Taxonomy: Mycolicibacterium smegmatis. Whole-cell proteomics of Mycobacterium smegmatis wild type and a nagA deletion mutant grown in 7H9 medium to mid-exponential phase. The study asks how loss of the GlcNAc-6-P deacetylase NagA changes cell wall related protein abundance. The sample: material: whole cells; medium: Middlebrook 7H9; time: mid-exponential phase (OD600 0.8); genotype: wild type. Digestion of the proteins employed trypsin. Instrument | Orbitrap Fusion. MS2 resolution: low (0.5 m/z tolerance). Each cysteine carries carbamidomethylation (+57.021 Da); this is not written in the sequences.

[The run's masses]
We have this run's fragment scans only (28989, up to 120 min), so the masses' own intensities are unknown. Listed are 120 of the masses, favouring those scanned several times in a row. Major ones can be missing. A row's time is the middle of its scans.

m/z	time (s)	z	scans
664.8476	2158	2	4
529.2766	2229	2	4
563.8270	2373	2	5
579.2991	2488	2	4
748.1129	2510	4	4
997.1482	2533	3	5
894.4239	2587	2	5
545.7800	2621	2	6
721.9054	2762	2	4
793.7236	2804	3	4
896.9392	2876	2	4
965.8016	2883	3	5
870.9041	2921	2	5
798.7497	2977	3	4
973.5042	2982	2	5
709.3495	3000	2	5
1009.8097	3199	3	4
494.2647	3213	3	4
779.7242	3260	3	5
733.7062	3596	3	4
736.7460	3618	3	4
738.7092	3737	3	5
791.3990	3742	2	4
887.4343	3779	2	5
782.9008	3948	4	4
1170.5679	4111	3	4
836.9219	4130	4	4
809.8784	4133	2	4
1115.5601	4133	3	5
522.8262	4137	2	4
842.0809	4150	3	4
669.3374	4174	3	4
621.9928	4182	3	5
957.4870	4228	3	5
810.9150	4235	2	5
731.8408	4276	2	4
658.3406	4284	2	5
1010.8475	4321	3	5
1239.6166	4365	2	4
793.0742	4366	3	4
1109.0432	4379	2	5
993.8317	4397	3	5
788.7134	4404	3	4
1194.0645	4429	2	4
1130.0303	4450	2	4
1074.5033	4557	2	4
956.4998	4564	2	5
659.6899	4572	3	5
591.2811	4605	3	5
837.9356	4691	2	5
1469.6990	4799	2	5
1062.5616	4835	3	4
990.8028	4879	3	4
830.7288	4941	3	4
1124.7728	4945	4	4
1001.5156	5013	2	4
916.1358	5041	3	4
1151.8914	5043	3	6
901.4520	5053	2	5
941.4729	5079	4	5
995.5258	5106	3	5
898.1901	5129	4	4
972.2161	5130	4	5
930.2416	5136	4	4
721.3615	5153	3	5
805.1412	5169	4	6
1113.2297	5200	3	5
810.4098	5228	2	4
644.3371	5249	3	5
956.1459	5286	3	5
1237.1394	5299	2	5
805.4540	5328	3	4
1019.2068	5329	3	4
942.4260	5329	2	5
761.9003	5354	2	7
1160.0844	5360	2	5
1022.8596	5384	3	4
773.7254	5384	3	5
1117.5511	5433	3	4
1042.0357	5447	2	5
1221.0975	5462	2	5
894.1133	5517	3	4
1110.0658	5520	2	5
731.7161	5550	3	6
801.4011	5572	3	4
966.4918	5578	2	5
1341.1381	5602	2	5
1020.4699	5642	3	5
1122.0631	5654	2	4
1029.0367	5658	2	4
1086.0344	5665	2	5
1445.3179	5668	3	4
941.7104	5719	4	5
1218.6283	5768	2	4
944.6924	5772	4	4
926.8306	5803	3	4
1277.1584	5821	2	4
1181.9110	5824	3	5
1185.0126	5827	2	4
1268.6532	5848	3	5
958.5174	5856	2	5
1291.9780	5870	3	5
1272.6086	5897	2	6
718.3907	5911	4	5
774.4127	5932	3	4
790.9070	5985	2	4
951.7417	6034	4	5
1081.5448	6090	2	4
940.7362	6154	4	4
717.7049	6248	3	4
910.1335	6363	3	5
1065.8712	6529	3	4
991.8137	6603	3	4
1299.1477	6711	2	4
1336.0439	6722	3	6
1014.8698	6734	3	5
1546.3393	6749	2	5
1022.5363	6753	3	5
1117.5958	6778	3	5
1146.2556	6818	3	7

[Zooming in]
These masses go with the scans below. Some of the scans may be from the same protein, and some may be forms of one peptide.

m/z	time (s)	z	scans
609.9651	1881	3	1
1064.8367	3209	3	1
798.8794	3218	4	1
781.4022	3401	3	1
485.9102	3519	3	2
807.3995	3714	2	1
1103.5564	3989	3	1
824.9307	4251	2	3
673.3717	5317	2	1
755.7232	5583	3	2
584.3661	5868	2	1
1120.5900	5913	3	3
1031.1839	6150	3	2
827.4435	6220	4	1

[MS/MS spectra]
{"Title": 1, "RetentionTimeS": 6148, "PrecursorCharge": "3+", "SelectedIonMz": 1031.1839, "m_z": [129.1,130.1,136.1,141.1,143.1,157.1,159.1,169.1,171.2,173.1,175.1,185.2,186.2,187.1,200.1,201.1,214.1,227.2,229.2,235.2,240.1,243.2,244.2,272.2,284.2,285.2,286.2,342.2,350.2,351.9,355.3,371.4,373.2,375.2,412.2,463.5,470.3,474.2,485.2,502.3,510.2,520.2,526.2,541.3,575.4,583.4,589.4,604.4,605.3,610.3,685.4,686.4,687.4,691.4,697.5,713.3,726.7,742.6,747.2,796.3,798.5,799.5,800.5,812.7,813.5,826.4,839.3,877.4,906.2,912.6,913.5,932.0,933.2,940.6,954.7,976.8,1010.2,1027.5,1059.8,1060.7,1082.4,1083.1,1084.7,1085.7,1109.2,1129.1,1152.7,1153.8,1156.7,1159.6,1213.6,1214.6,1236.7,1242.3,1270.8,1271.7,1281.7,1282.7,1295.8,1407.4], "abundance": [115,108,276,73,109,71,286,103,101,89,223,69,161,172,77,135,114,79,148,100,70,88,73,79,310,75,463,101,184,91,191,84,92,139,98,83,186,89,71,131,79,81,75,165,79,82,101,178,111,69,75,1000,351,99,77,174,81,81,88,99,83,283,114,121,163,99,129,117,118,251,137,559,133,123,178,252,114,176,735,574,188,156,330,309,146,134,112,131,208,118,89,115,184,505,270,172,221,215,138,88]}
Possible peptides: {"SVYVAAPDHIVEWPADAGEGDLLPTLAER": "99%"}
Source protein: Thioesterase domain-containing protein (MSMEI_6292, I7FUX3)
Assigned peaks: 686.4 is y6, 1242.3 is y23-18^2+, 286.2 is y2-18, 687.4 is y6 M+1, 1084.7 is y10, 159.1 is imm(W), 799.5 is y7, 136.1 is imm(Y), 1270.8 is y12, 912.6 is y8, 175.1 is y1, 1281.7 is b12, 1282.7 is b12 M+1, 470.3 is y4-18, 350.2 is b3, 1027.5 is y9, 187.1 is b2, 1271.7 is y12 M+1, 375.2 is y3, 913.5 is y8 M+1, 502.3 is b5-18, 906.2 is y17^2+, 800.5 is y7 M+1, 1152.7 is b11, 169.1 is b2-18, 589.4 is y5, 1213.6 is y11, 520.2 is b5, 157.1 is y1-18

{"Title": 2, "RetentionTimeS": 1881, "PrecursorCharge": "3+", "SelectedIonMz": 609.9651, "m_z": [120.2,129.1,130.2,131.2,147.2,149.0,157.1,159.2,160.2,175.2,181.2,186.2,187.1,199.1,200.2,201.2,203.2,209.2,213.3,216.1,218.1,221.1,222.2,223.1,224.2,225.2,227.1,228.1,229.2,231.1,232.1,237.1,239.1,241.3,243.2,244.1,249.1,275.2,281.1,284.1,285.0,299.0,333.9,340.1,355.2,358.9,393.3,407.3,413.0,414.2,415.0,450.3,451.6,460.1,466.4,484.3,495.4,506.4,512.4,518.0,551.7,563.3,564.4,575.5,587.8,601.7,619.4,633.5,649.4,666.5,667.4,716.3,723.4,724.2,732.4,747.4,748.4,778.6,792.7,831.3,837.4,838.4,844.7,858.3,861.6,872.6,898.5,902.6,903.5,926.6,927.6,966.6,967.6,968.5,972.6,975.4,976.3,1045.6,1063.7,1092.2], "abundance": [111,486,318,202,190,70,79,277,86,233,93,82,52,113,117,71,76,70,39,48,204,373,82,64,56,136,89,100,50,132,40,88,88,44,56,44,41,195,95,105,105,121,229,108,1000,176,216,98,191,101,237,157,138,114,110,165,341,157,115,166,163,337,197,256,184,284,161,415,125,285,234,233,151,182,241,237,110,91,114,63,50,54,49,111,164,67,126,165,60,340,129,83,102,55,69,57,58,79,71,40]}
Possible peptides: {"LCGDRNPLHSDPTFAK": "99%"}
Source protein: MaoC-like dehydratase (MSMEI_5782, I7FLM5)
Assigned peaks: 355.2 is b9^3+, 129.1 is y1-18, 633.5 is b11^2+, 926.6 is b8, 563.3 is y5, 732.4 is b13^2+, 716.3 is b6, 218.1 is y2, 147.2 is y1, 358.9 is b6^2+, 902.6 is y8, 451.6 is y8^2+, 927.6 is b8 M+1, 200.2 is y2-18, 120.2 is imm(F), 858.3 is y15^2+, 466.4 is y4, 407.3 is b7^2+, 903.5 is y8 M+1

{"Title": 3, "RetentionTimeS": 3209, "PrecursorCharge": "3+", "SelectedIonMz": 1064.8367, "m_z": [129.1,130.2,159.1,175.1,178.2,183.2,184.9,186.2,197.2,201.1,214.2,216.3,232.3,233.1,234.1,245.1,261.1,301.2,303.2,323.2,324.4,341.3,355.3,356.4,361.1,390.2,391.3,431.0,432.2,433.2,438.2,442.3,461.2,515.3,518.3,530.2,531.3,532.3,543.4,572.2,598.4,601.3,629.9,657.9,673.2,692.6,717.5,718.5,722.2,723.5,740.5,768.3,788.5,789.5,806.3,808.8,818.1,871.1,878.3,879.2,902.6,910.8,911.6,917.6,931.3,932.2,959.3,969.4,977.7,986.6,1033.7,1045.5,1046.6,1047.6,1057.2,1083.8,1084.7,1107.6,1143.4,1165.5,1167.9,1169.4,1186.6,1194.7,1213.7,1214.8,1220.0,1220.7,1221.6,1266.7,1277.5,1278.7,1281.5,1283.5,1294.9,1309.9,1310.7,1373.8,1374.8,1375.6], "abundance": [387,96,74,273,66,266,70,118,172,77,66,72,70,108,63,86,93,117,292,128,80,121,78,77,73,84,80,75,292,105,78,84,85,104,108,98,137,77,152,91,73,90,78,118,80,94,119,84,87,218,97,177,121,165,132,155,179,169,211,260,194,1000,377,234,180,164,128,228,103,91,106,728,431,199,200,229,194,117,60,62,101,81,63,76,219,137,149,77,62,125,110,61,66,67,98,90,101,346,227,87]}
Possible peptides: {"LFEAIGHPDKEMHEIPGANHYYAGPDQR": "98%"}
Source protein: Alpha/beta hydrolase fold protein (MSMEI_2029, I7FAC0)
Assigned peaks: 303.2 is y2, 175.1 is y1, 969.4 is y8, 723.5 is y13^2+, 818.1 is b14^2+, 768.3 is b7, 806.3 is y7, 1266.7 is b22-18^2+, 233.1 is a2, 515.3 is y4, 261.1 is b2, 572.2 is y5, 461.2 is b4, 390.2 is b3, 1281.5 is y22^2+

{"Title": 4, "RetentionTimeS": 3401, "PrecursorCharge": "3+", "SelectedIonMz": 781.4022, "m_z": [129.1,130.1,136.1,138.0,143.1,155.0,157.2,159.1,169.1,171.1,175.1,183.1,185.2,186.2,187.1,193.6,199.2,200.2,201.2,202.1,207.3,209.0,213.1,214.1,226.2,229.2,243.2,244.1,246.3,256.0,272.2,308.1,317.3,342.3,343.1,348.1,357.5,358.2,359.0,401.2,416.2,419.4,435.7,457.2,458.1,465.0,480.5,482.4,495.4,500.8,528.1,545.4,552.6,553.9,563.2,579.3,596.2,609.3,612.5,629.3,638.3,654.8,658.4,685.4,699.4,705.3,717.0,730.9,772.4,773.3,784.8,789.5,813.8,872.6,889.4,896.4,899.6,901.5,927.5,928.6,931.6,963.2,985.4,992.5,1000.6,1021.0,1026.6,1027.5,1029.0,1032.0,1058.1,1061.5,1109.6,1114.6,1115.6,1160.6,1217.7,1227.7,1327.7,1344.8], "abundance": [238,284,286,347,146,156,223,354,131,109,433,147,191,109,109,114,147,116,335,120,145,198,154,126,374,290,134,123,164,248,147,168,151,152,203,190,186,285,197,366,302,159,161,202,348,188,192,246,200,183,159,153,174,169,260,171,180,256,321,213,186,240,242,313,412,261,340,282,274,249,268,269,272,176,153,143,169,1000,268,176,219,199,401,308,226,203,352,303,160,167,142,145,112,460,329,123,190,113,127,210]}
Possible peptides: {"KPGTCYLGDPQVVNNSPVGLAR": "99%"}
Source protein: Alpha/beta hydrolase fold protein (MSMEI_2029, I7FAC0)
Assigned peaks: 175.1 is y1, 699.4 is y7, 226.2 is b2, 1026.6 is y10, 612.5 is y6, 992.5 is b9 or b19^2+, 416.2 is y4, 136.1 is imm(Y), 927.5 is y9, 609.3 is b11^2+, 928.6 is y9 M+1, 246.3 is y2, 545.4 is b10^2+, 1061.5 is a10

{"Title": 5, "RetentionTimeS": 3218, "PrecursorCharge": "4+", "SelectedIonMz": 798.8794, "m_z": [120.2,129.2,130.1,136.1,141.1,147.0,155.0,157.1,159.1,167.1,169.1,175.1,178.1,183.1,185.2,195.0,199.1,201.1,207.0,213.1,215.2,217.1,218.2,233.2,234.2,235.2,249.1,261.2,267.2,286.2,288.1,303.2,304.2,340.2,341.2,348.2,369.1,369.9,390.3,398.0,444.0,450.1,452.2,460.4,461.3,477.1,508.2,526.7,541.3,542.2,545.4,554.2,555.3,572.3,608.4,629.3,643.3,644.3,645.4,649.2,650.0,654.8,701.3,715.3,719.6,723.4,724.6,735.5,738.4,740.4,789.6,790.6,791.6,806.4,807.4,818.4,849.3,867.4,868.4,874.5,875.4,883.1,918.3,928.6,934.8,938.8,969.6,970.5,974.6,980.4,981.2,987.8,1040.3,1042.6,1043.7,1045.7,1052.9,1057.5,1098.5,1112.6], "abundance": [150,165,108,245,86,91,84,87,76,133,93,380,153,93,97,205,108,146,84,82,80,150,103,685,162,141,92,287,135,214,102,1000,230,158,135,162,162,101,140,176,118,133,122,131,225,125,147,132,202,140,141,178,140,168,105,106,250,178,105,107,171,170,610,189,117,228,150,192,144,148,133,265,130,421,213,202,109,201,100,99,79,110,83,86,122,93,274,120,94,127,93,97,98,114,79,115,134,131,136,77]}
Same neutral mass as scan 3, at another charge and at about the same time. Shared peaks include scan 3's b2, b3, b4, y1, y2, y5 and y7.
Possible peptides: {"LFEAIGHPDKEMHEIPGANHYYAGPDQR": "99%"}
Source protein: Alpha/beta hydrolase fold protein (MSMEI_2029, I7FAC0)
Assigned peaks: 303.2 is y2, 233.2 is a2, 806.4 is y7, 175.1 is y1, 261.2 is b2, 969.6 is y8 or y17-18^2+, 643.3 is y6, 136.1 is imm(Y), 461.3 is b4, 807.4 is y7 M+1, 572.3 is y5, 120.2 is imm(F), 390.3 is b3, 980.4 is b9, 874.5 is b15^2+ or b23^3+, 981.2 is b9 M+1, 157.1 is y1-18, 1112.6 is b20^2+

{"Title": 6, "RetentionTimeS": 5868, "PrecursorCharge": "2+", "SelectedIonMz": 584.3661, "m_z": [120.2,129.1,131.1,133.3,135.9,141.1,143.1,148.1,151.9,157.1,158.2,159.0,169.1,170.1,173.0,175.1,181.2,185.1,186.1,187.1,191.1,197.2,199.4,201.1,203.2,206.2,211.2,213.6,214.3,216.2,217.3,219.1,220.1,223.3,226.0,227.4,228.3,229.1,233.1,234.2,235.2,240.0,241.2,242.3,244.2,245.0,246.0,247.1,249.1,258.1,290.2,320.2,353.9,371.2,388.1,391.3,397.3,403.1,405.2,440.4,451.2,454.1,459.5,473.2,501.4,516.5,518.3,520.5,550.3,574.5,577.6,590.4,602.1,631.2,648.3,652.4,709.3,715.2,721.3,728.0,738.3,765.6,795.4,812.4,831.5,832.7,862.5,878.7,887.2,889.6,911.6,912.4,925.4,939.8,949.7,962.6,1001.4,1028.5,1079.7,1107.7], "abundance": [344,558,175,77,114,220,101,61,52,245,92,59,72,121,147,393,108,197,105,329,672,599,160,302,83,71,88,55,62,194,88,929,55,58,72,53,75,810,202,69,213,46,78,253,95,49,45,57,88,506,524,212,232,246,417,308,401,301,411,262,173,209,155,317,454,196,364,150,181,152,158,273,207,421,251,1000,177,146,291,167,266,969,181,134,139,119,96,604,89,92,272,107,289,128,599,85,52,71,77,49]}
Possible peptides: {"AFAILGRPLPL": "99%"}
Source protein: N-acetyltransferase domain-containing protein (MSMEG_4238, A0R027)
Assigned peaks: 652.4 is y6, 765.6 is y7, 219.1 is b2, 229.1 is y2, 191.1 is a2, 878.7 is y8, 949.7 is y9, 290.2 is b3, 120.2 is imm(F), 201.1 is b2-18, 403.1 is b4, 516.5 is b5, 939.8 is b9, 211.2 is y2-18, 1079.7 is y10-17

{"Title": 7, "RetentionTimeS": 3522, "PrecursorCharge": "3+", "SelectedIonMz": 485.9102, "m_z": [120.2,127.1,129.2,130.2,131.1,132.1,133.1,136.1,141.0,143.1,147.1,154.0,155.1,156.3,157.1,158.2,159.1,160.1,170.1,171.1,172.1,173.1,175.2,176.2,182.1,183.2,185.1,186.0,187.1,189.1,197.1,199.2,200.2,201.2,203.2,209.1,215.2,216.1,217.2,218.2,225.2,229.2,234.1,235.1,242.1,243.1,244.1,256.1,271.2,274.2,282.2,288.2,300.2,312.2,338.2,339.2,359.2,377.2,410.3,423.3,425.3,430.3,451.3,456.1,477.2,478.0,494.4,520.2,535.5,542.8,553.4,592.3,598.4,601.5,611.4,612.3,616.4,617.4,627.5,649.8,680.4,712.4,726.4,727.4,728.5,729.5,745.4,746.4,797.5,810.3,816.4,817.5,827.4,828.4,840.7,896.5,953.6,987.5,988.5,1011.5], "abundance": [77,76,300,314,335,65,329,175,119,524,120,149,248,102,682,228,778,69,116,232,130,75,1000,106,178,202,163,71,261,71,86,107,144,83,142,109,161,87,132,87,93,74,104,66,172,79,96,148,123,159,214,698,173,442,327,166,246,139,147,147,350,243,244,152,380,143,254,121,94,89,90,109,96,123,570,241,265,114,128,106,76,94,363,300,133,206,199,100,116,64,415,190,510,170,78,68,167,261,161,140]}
Possible peptides: {"QAVGICTDWLHR": "99%"}
Source protein: Alpha/beta hydrolase fold protein (MSMEI_2029, I7FAC0)
Assigned peaks: 175.2 is y1, 159.1 is imm(W), 157.1 is y1-18 or y2^2+, 611.4 is y4, 827.4 is y6, 312.2 is y2, 726.4 is y5, 425.3 is y3, 338.2 is b4-18, 987.5 is y7, 494.4 is y7^2+, 451.3 is b5-18, 612.3 is y4 M+1, 282.2 is b3-17, 182.1 is b2-18, 828.4 is y6 M+1, 988.5 is y7 M+1, 423.3 is b8^2+, 200.2 is b2, 271.2 is a3, 810.3 is y6-17

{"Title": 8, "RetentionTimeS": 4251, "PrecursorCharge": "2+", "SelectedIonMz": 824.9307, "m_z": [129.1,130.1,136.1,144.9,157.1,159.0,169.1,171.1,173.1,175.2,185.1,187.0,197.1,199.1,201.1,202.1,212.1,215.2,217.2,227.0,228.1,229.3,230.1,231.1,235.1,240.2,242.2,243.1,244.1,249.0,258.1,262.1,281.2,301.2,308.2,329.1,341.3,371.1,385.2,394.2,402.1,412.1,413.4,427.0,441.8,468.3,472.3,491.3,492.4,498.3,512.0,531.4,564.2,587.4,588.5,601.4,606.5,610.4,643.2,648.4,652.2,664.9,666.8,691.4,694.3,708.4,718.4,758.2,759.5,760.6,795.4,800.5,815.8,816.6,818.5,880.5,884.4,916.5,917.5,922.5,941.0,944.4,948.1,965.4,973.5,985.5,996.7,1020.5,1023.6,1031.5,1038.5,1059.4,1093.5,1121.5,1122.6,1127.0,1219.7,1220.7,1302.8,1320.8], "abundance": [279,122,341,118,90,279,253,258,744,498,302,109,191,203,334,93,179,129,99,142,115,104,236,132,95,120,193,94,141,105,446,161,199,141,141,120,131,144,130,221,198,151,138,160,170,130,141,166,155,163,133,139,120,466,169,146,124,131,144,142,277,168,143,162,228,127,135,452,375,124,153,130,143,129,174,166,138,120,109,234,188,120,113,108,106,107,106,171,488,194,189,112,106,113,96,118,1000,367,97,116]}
Possible peptides: {"SIGATPVTYGDGLLER": "99%"}
Source protein: Oxidoreductase (MSMEG_6747, A0R717)
Assigned peaks: 1219.7 is y11, 173.1 is a2, 175.2 is y1, 1023.6 is y9, 587.4 is y5, 258.1 is b3, 759.5 is y7, 1220.7 is y11 M+1, 136.1 is imm(Y), 201.1 is b2, 922.5 is y8, 588.5 is y5 M+1, 301.2 is a4, 610.4 is y11^2+, 760.6 is y7 M+1, 240.2 is b3-18, 329.1 is b4, 1320.8 is y12, 1122.6 is y10

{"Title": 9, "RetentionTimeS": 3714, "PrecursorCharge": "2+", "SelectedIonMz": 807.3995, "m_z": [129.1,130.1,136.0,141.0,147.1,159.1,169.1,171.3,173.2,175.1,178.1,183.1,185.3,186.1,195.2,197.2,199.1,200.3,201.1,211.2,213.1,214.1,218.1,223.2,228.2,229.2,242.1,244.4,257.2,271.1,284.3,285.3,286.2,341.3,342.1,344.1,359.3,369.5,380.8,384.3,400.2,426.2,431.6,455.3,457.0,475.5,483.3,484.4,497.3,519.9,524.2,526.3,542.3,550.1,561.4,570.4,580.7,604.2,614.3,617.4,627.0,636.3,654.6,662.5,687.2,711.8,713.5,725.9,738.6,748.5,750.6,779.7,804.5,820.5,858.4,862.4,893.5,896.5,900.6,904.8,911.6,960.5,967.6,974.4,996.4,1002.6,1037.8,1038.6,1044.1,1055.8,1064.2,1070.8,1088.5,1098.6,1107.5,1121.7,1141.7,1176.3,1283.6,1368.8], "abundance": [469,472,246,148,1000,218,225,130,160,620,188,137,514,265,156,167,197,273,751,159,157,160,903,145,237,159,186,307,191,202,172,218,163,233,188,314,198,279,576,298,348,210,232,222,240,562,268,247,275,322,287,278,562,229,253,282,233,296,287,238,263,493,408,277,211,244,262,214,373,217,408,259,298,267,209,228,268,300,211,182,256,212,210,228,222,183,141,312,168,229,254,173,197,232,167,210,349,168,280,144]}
Possible peptides: {"HGFSLPVASAATEGAAQ": "98%"}
Source protein: Alpha/beta hydrolase fold protein (MSMEI_2029, I7FAC0)
Assigned peaks: 147.1 is y1, 218.1 is y2, 542.3 is b5, 475.5 is y5, 129.1 is y1-18, 738.6 is b7, 519.9 is b11^2+, 1038.6 is b11, 896.5 is b9, 967.6 is b10, 1121.7 is b12-18, 195.2 is b2

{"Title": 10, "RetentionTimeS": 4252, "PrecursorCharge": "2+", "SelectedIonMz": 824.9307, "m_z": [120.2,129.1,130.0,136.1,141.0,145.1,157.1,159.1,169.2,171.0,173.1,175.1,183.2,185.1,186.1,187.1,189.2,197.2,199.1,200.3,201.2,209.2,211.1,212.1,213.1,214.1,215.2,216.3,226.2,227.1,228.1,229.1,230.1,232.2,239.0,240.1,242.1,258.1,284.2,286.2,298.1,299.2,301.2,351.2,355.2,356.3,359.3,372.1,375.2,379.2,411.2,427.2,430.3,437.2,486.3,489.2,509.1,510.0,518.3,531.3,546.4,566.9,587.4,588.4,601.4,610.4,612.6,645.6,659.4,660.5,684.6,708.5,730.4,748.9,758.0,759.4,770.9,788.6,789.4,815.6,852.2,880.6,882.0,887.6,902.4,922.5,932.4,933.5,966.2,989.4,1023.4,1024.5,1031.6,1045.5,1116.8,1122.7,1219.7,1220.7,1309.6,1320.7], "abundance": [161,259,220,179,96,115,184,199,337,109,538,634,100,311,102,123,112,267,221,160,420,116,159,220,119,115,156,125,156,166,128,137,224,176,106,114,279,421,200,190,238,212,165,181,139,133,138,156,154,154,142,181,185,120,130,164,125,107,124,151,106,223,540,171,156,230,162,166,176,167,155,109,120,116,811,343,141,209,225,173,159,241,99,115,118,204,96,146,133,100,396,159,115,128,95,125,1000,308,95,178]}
The same precursor as scan 8 and at about the same time. The peaks in common include scan 8's y5, y7, y8, y9, y10, y11, y11^2+ and y12.
Possible peptides: {"SIGATPVTYGDGLLER": "99%"}
Source protein: Oxidoreductase (MSMEG_6747, A0R717)
Assigned peaks: 1219.7 is y11, 175.1 is y1, 587.4 is y5, 173.1 is a2, 258.1 is b3, 201.2 is b2, 1023.4 is y9, 759.4 is y7, 1220.7 is y11 M+1, 610.4 is y11^2+, 230.1 is a3, 922.5 is y8, 286.2 is y2-18, 430.3 is b5, 157.1 is y1-18, 136.1 is imm(Y), 1320.7 is y12, 588.4 is y5 M+1, 301.2 is a4, 1024.5 is y9 M+1, 1122.7 is y10, 240.1 is b3-18, 183.2 is b2-18

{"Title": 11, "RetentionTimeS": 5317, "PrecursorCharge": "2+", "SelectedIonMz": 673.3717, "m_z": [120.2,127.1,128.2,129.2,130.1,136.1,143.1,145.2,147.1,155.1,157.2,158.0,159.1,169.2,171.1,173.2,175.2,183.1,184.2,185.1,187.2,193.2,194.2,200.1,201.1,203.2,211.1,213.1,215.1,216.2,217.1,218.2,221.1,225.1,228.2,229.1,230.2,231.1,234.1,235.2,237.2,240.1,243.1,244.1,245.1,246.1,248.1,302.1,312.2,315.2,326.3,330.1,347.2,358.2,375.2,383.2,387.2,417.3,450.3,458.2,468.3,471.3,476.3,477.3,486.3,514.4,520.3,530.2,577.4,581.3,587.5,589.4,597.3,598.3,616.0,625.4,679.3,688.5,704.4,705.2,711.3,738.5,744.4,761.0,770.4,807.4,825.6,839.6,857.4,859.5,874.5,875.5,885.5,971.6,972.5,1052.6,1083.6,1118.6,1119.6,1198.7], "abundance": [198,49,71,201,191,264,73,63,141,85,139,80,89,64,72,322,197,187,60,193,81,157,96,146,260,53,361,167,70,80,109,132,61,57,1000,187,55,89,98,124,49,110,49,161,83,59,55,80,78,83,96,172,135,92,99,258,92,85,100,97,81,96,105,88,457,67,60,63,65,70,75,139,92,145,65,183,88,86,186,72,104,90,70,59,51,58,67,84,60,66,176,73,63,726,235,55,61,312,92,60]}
Possible peptides: {"VQFPGIDIELSK": "99%"}
Source protein: MaoC-like dehydratase (MSMEI_5782, I7FLM5)
Assigned peaks: 228.2 is b2, 971.6 is y9, 486.3 is y9^2+, 211.1 is b2-17, 1118.6 is y10, 972.5 is y9 M+1, 129.2 is y1-18, 120.2 is imm(F), 704.4 is y6, 625.4 is b6-17, 874.5 is y8, 200.1 is a2, 147.1 is y1, 589.4 is y5, 347.2 is y3 or a3, 476.3 is y4, 375.2 is b3, 234.1 is y2, 1119.6 is y10 M+1, 358.2 is b3-17, 216.2 is y2-18, 875.5 is y8 M+1, 857.4 is y8-17

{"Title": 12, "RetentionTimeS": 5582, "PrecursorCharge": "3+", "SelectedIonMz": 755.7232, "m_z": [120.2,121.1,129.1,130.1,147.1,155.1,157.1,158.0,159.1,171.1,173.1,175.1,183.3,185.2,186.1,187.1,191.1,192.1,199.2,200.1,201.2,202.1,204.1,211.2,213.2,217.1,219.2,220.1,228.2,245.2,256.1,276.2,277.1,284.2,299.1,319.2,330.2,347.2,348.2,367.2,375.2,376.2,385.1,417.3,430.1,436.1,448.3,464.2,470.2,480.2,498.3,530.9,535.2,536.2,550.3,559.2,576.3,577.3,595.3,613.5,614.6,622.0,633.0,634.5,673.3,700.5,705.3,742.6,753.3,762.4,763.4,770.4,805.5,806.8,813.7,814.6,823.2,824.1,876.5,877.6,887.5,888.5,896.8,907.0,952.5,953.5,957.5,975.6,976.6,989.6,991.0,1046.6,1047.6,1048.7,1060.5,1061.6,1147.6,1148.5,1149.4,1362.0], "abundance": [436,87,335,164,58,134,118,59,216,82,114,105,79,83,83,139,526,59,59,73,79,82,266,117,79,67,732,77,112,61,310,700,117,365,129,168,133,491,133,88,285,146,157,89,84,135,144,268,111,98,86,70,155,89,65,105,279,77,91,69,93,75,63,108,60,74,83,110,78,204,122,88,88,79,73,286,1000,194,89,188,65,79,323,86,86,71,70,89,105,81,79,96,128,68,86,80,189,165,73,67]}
Possible peptides: {"FAGVVFPGETLSANIWKEDGK": "99%"}
Source protein: MaoC-like dehydratase (MSMEI_5782, I7FLM5)
Assigned peaks: 823.2 is y15^2+, 219.2 is b2, 276.2 is b3, 191.1 is a2, 347.2 is a4, 120.2 is imm(F), 129.1 is y1-18, 896.8 is y16^2+, 375.2 is b4, 576.3 is y5, 204.1 is y2, 159.1 is imm(W), 762.4 is y6, 1147.6 is y10, 319.2 is y3, 1148.5 is y10 M+1, 448.3 is y4, 187.1 is y2-17, 763.4 is y6 M+1, 876.5 is a9, 1060.5 is y9, 989.6 is y8, 201.2 is b2-18, 577.3 is y5 M+1, 622.0 is y11-18^2+, 700.5 is b7-18, 530.9 is y9^2+, 147.1 is y1

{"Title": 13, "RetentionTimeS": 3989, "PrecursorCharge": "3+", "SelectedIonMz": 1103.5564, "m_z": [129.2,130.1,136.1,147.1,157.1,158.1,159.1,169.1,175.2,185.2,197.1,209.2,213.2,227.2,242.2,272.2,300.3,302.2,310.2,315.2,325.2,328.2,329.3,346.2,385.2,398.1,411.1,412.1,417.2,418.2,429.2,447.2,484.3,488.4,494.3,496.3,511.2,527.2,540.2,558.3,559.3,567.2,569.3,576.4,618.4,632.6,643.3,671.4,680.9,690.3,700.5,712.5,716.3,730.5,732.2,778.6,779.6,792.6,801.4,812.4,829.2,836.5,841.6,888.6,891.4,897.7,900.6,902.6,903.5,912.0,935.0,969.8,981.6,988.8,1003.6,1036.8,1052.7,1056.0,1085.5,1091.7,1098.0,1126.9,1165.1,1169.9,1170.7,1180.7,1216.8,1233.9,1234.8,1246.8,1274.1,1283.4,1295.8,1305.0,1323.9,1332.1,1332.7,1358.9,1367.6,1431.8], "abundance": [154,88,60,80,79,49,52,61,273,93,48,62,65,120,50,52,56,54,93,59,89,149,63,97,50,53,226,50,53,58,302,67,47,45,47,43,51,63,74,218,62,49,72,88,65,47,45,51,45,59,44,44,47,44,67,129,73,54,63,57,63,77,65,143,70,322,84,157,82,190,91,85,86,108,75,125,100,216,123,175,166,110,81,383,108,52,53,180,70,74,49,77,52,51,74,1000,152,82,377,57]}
Possible peptides: {"[Acetyl]-TTTTEAPVKHEYDRIPYLVAYQNNSTVR": "99%"}
Source protein: Alpha/beta hydrolase fold protein (MSMEI_2029, I7FAC0)
Assigned peaks: 1332.1 is y22^2+, 1169.9 is y19^2+, 1367.6 is y23^2+ or b23^2+, 897.7 is y15^2+, 429.2 is b4-18, 175.2 is y1, 1056.0 is y27^3+, 912.0 is y23^3+ or b23^3+, 1233.9 is y20^2+, 328.2 is b3-18, 888.6 is y15-18^2+ or y22^3+, 1036.8 is y17^2+, 227.2 is b2-18, 988.8 is y25^3+, 1052.7 is y9, 346.2 is b3, 576.4 is y5 or b5, 981.6 is y8, 836.5 is b14^2+, 1283.4 is y21^2+, 447.2 is b4, 801.4 is y7-17, 136.1 is imm(Y), 690.3 is y6, 1431.8 is y24^2+

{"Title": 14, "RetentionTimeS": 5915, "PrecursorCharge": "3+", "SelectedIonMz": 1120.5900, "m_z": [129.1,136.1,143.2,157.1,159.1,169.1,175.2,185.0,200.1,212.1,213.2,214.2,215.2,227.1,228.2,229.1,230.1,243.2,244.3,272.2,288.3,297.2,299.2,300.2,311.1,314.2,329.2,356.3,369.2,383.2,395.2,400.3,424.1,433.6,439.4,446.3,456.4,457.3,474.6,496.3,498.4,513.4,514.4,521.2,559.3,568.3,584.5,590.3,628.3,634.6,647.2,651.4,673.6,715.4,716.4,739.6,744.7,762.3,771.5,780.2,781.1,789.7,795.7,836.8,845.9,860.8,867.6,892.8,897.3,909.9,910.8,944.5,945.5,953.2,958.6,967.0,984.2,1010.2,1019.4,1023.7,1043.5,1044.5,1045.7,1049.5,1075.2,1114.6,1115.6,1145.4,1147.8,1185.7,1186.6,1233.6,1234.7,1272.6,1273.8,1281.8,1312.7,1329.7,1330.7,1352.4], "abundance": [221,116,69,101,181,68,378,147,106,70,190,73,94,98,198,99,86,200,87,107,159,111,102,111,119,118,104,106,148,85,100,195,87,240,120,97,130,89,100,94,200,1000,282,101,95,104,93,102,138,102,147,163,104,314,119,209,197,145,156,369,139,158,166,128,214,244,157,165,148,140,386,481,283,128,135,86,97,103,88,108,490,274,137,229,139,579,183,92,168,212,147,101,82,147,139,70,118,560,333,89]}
Possible peptides: {"VLNNSLGVVHGGISASALELVGSAAVNDSDGPALR": "99%"}
Source protein: Thioesterase domain-containing protein (MSMEI_6292, I7FUX3)
Assigned peaks: 513.4 is y5, 1114.6 is y11, 1329.7 is y14, 1043.5 is y10, 944.5 is y9, 175.2 is y1, 780.2 is b17-18^2+, 1330.7 is y14 M+1, 715.4 is y7, 945.5 is y9 M+1, 514.4 is y5 M+1, 1044.5 is y10 M+1, 1185.7 is y12, 213.2 is b2, 1115.6 is y11 M+1, 892.8 is y18^2+, 288.3 is y2, 1186.6 is y12 M+1, 1272.6 is y13, 1273.8 is y13 M+1, 628.3 is y6, 456.4 is y4, 716.4 is y7 M+1, 1312.7 is y14-17, 299.2 is a3, 212.1 is b4-18^2+

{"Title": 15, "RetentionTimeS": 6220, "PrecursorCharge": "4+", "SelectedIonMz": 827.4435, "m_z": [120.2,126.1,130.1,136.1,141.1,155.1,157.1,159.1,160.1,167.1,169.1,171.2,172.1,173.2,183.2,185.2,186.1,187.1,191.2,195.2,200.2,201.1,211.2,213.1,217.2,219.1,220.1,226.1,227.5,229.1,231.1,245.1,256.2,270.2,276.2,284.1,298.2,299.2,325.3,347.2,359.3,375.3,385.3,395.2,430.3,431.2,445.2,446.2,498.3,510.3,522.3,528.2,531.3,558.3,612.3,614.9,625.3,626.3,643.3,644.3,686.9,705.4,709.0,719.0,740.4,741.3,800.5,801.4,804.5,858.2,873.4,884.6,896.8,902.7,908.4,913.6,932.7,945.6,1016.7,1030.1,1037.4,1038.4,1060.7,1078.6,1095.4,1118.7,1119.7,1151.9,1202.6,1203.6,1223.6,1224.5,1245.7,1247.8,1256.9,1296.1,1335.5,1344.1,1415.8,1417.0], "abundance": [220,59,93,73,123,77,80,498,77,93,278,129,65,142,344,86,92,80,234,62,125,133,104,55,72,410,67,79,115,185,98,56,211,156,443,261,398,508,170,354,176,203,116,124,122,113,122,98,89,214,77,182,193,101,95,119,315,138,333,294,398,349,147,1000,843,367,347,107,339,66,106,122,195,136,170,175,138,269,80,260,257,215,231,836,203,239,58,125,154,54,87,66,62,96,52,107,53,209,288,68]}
Against scan 12, this peptide measures about 1041.60 Da heavier. Shared peaks include scan 12's b2, b3 and b4. Moved by the same mass: that scan's y2 to 1245.7 (y12 here).
Possible peptides: {"FAGVVFPGETLSANIWKEDGKFIGVLTAPSR": "99%"}
Source protein: MaoC-like dehydratase (MSMEI_5782, I7FLM5)
Assigned peaks: 159.1 is imm(W), 276.2 is b3, 219.1 is b2, 347.2 is a4, 800.5 is y8, 1118.7 is b11, 191.2 is a2, 1060.7 is y10, 375.3 is b4, 1095.4 is y20^2+, 531.3 is y5, 359.3 is y3, 913.6 is y9, 902.7 is y16^2+, 201.1 is b2-18, 1151.9 is y21^2+, 430.3 is y4, 801.4 is y8 M+1, 157.1 is y1-18, 1245.7 is y12, 1119.7 is b11 M+1, 245.1 is y2-17

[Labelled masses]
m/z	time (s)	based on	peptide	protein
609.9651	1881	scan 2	LCGDRNPLHSDPTFAK	MaoC-like dehydratase (I7FLM5)
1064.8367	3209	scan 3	LFEAIGHPDKEMHEIPGANHYYAGPDQR	Alpha/beta hydrolase fold protein (I7FAC0)
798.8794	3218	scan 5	LFEAIGHPDKEMHEIPGANHYYAGPDQR	Alpha/beta hydrolase fold protein (I7FAC0)
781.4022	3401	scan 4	KPGTCYLGDPQVVNNSPVGLAR	Alpha/beta hydrolase fold protein (I7FAC0)
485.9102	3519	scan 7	QAVGICTDWLHR	Alpha/beta hydrolase fold protein (I7FAC0)
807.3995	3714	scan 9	HGFSLPVASAATEGAAQ	Alpha/beta hydrolase fold protein (I7FAC0)
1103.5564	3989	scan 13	[Acetyl]-TTTTEAPVKHEYDRIPYLVAYQNNSTVR	Alpha/beta hydrolase fold protein (I7FAC0)
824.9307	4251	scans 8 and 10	SIGATPVTYGDGLLER	Oxidoreductase (A0R717)
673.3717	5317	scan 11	VQFPGIDIELSK	MaoC-like dehydratase (I7FLM5)
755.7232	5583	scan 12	FAGVVFPGETLSANIWKEDGK	MaoC-like dehydratase (I7FLM5)
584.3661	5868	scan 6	AFAILGRPLPL	N-acetyltransferase domain-containing protein (A0R027)
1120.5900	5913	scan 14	VLNNSLGVVHGGISASALELVGSAAVNDSDGPALR	Thioesterase domain-containing protein (I7FUX3)
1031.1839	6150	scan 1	SVYVAAPDHIVEWPADAGEGDLLPTLAER	Thioesterase domain-containing protein (I7FUX3)
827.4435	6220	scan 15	FAGVVFPGETLSANIWKEDGKFIGVLTAPSR	MaoC-like dehydratase (I7FLM5)

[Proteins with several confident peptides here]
- Scans 1 and 14: 2 peptides of Thioesterase domain-containing protein (MSMEI_6292, I7FUX3). These scans cover residues 217-245 and 267-301 of its 356 residues.
- Scans 2, 11, 12 and 15: 4 peptides of MaoC-like dehydratase (MSMEI_5782, I7FLM5). These scans cover residues 73-84, 186-201 and 242-272 of its 286 residues.
- Scans 3, 4, 5, 7, 9 and 13: 5 peptides of Alpha/beta hydrolase fold protein (MSMEI_2029, I7FAC0). These scans cover residues 2-29, 278-299, 349-376 and 381-409 of its 409 residues.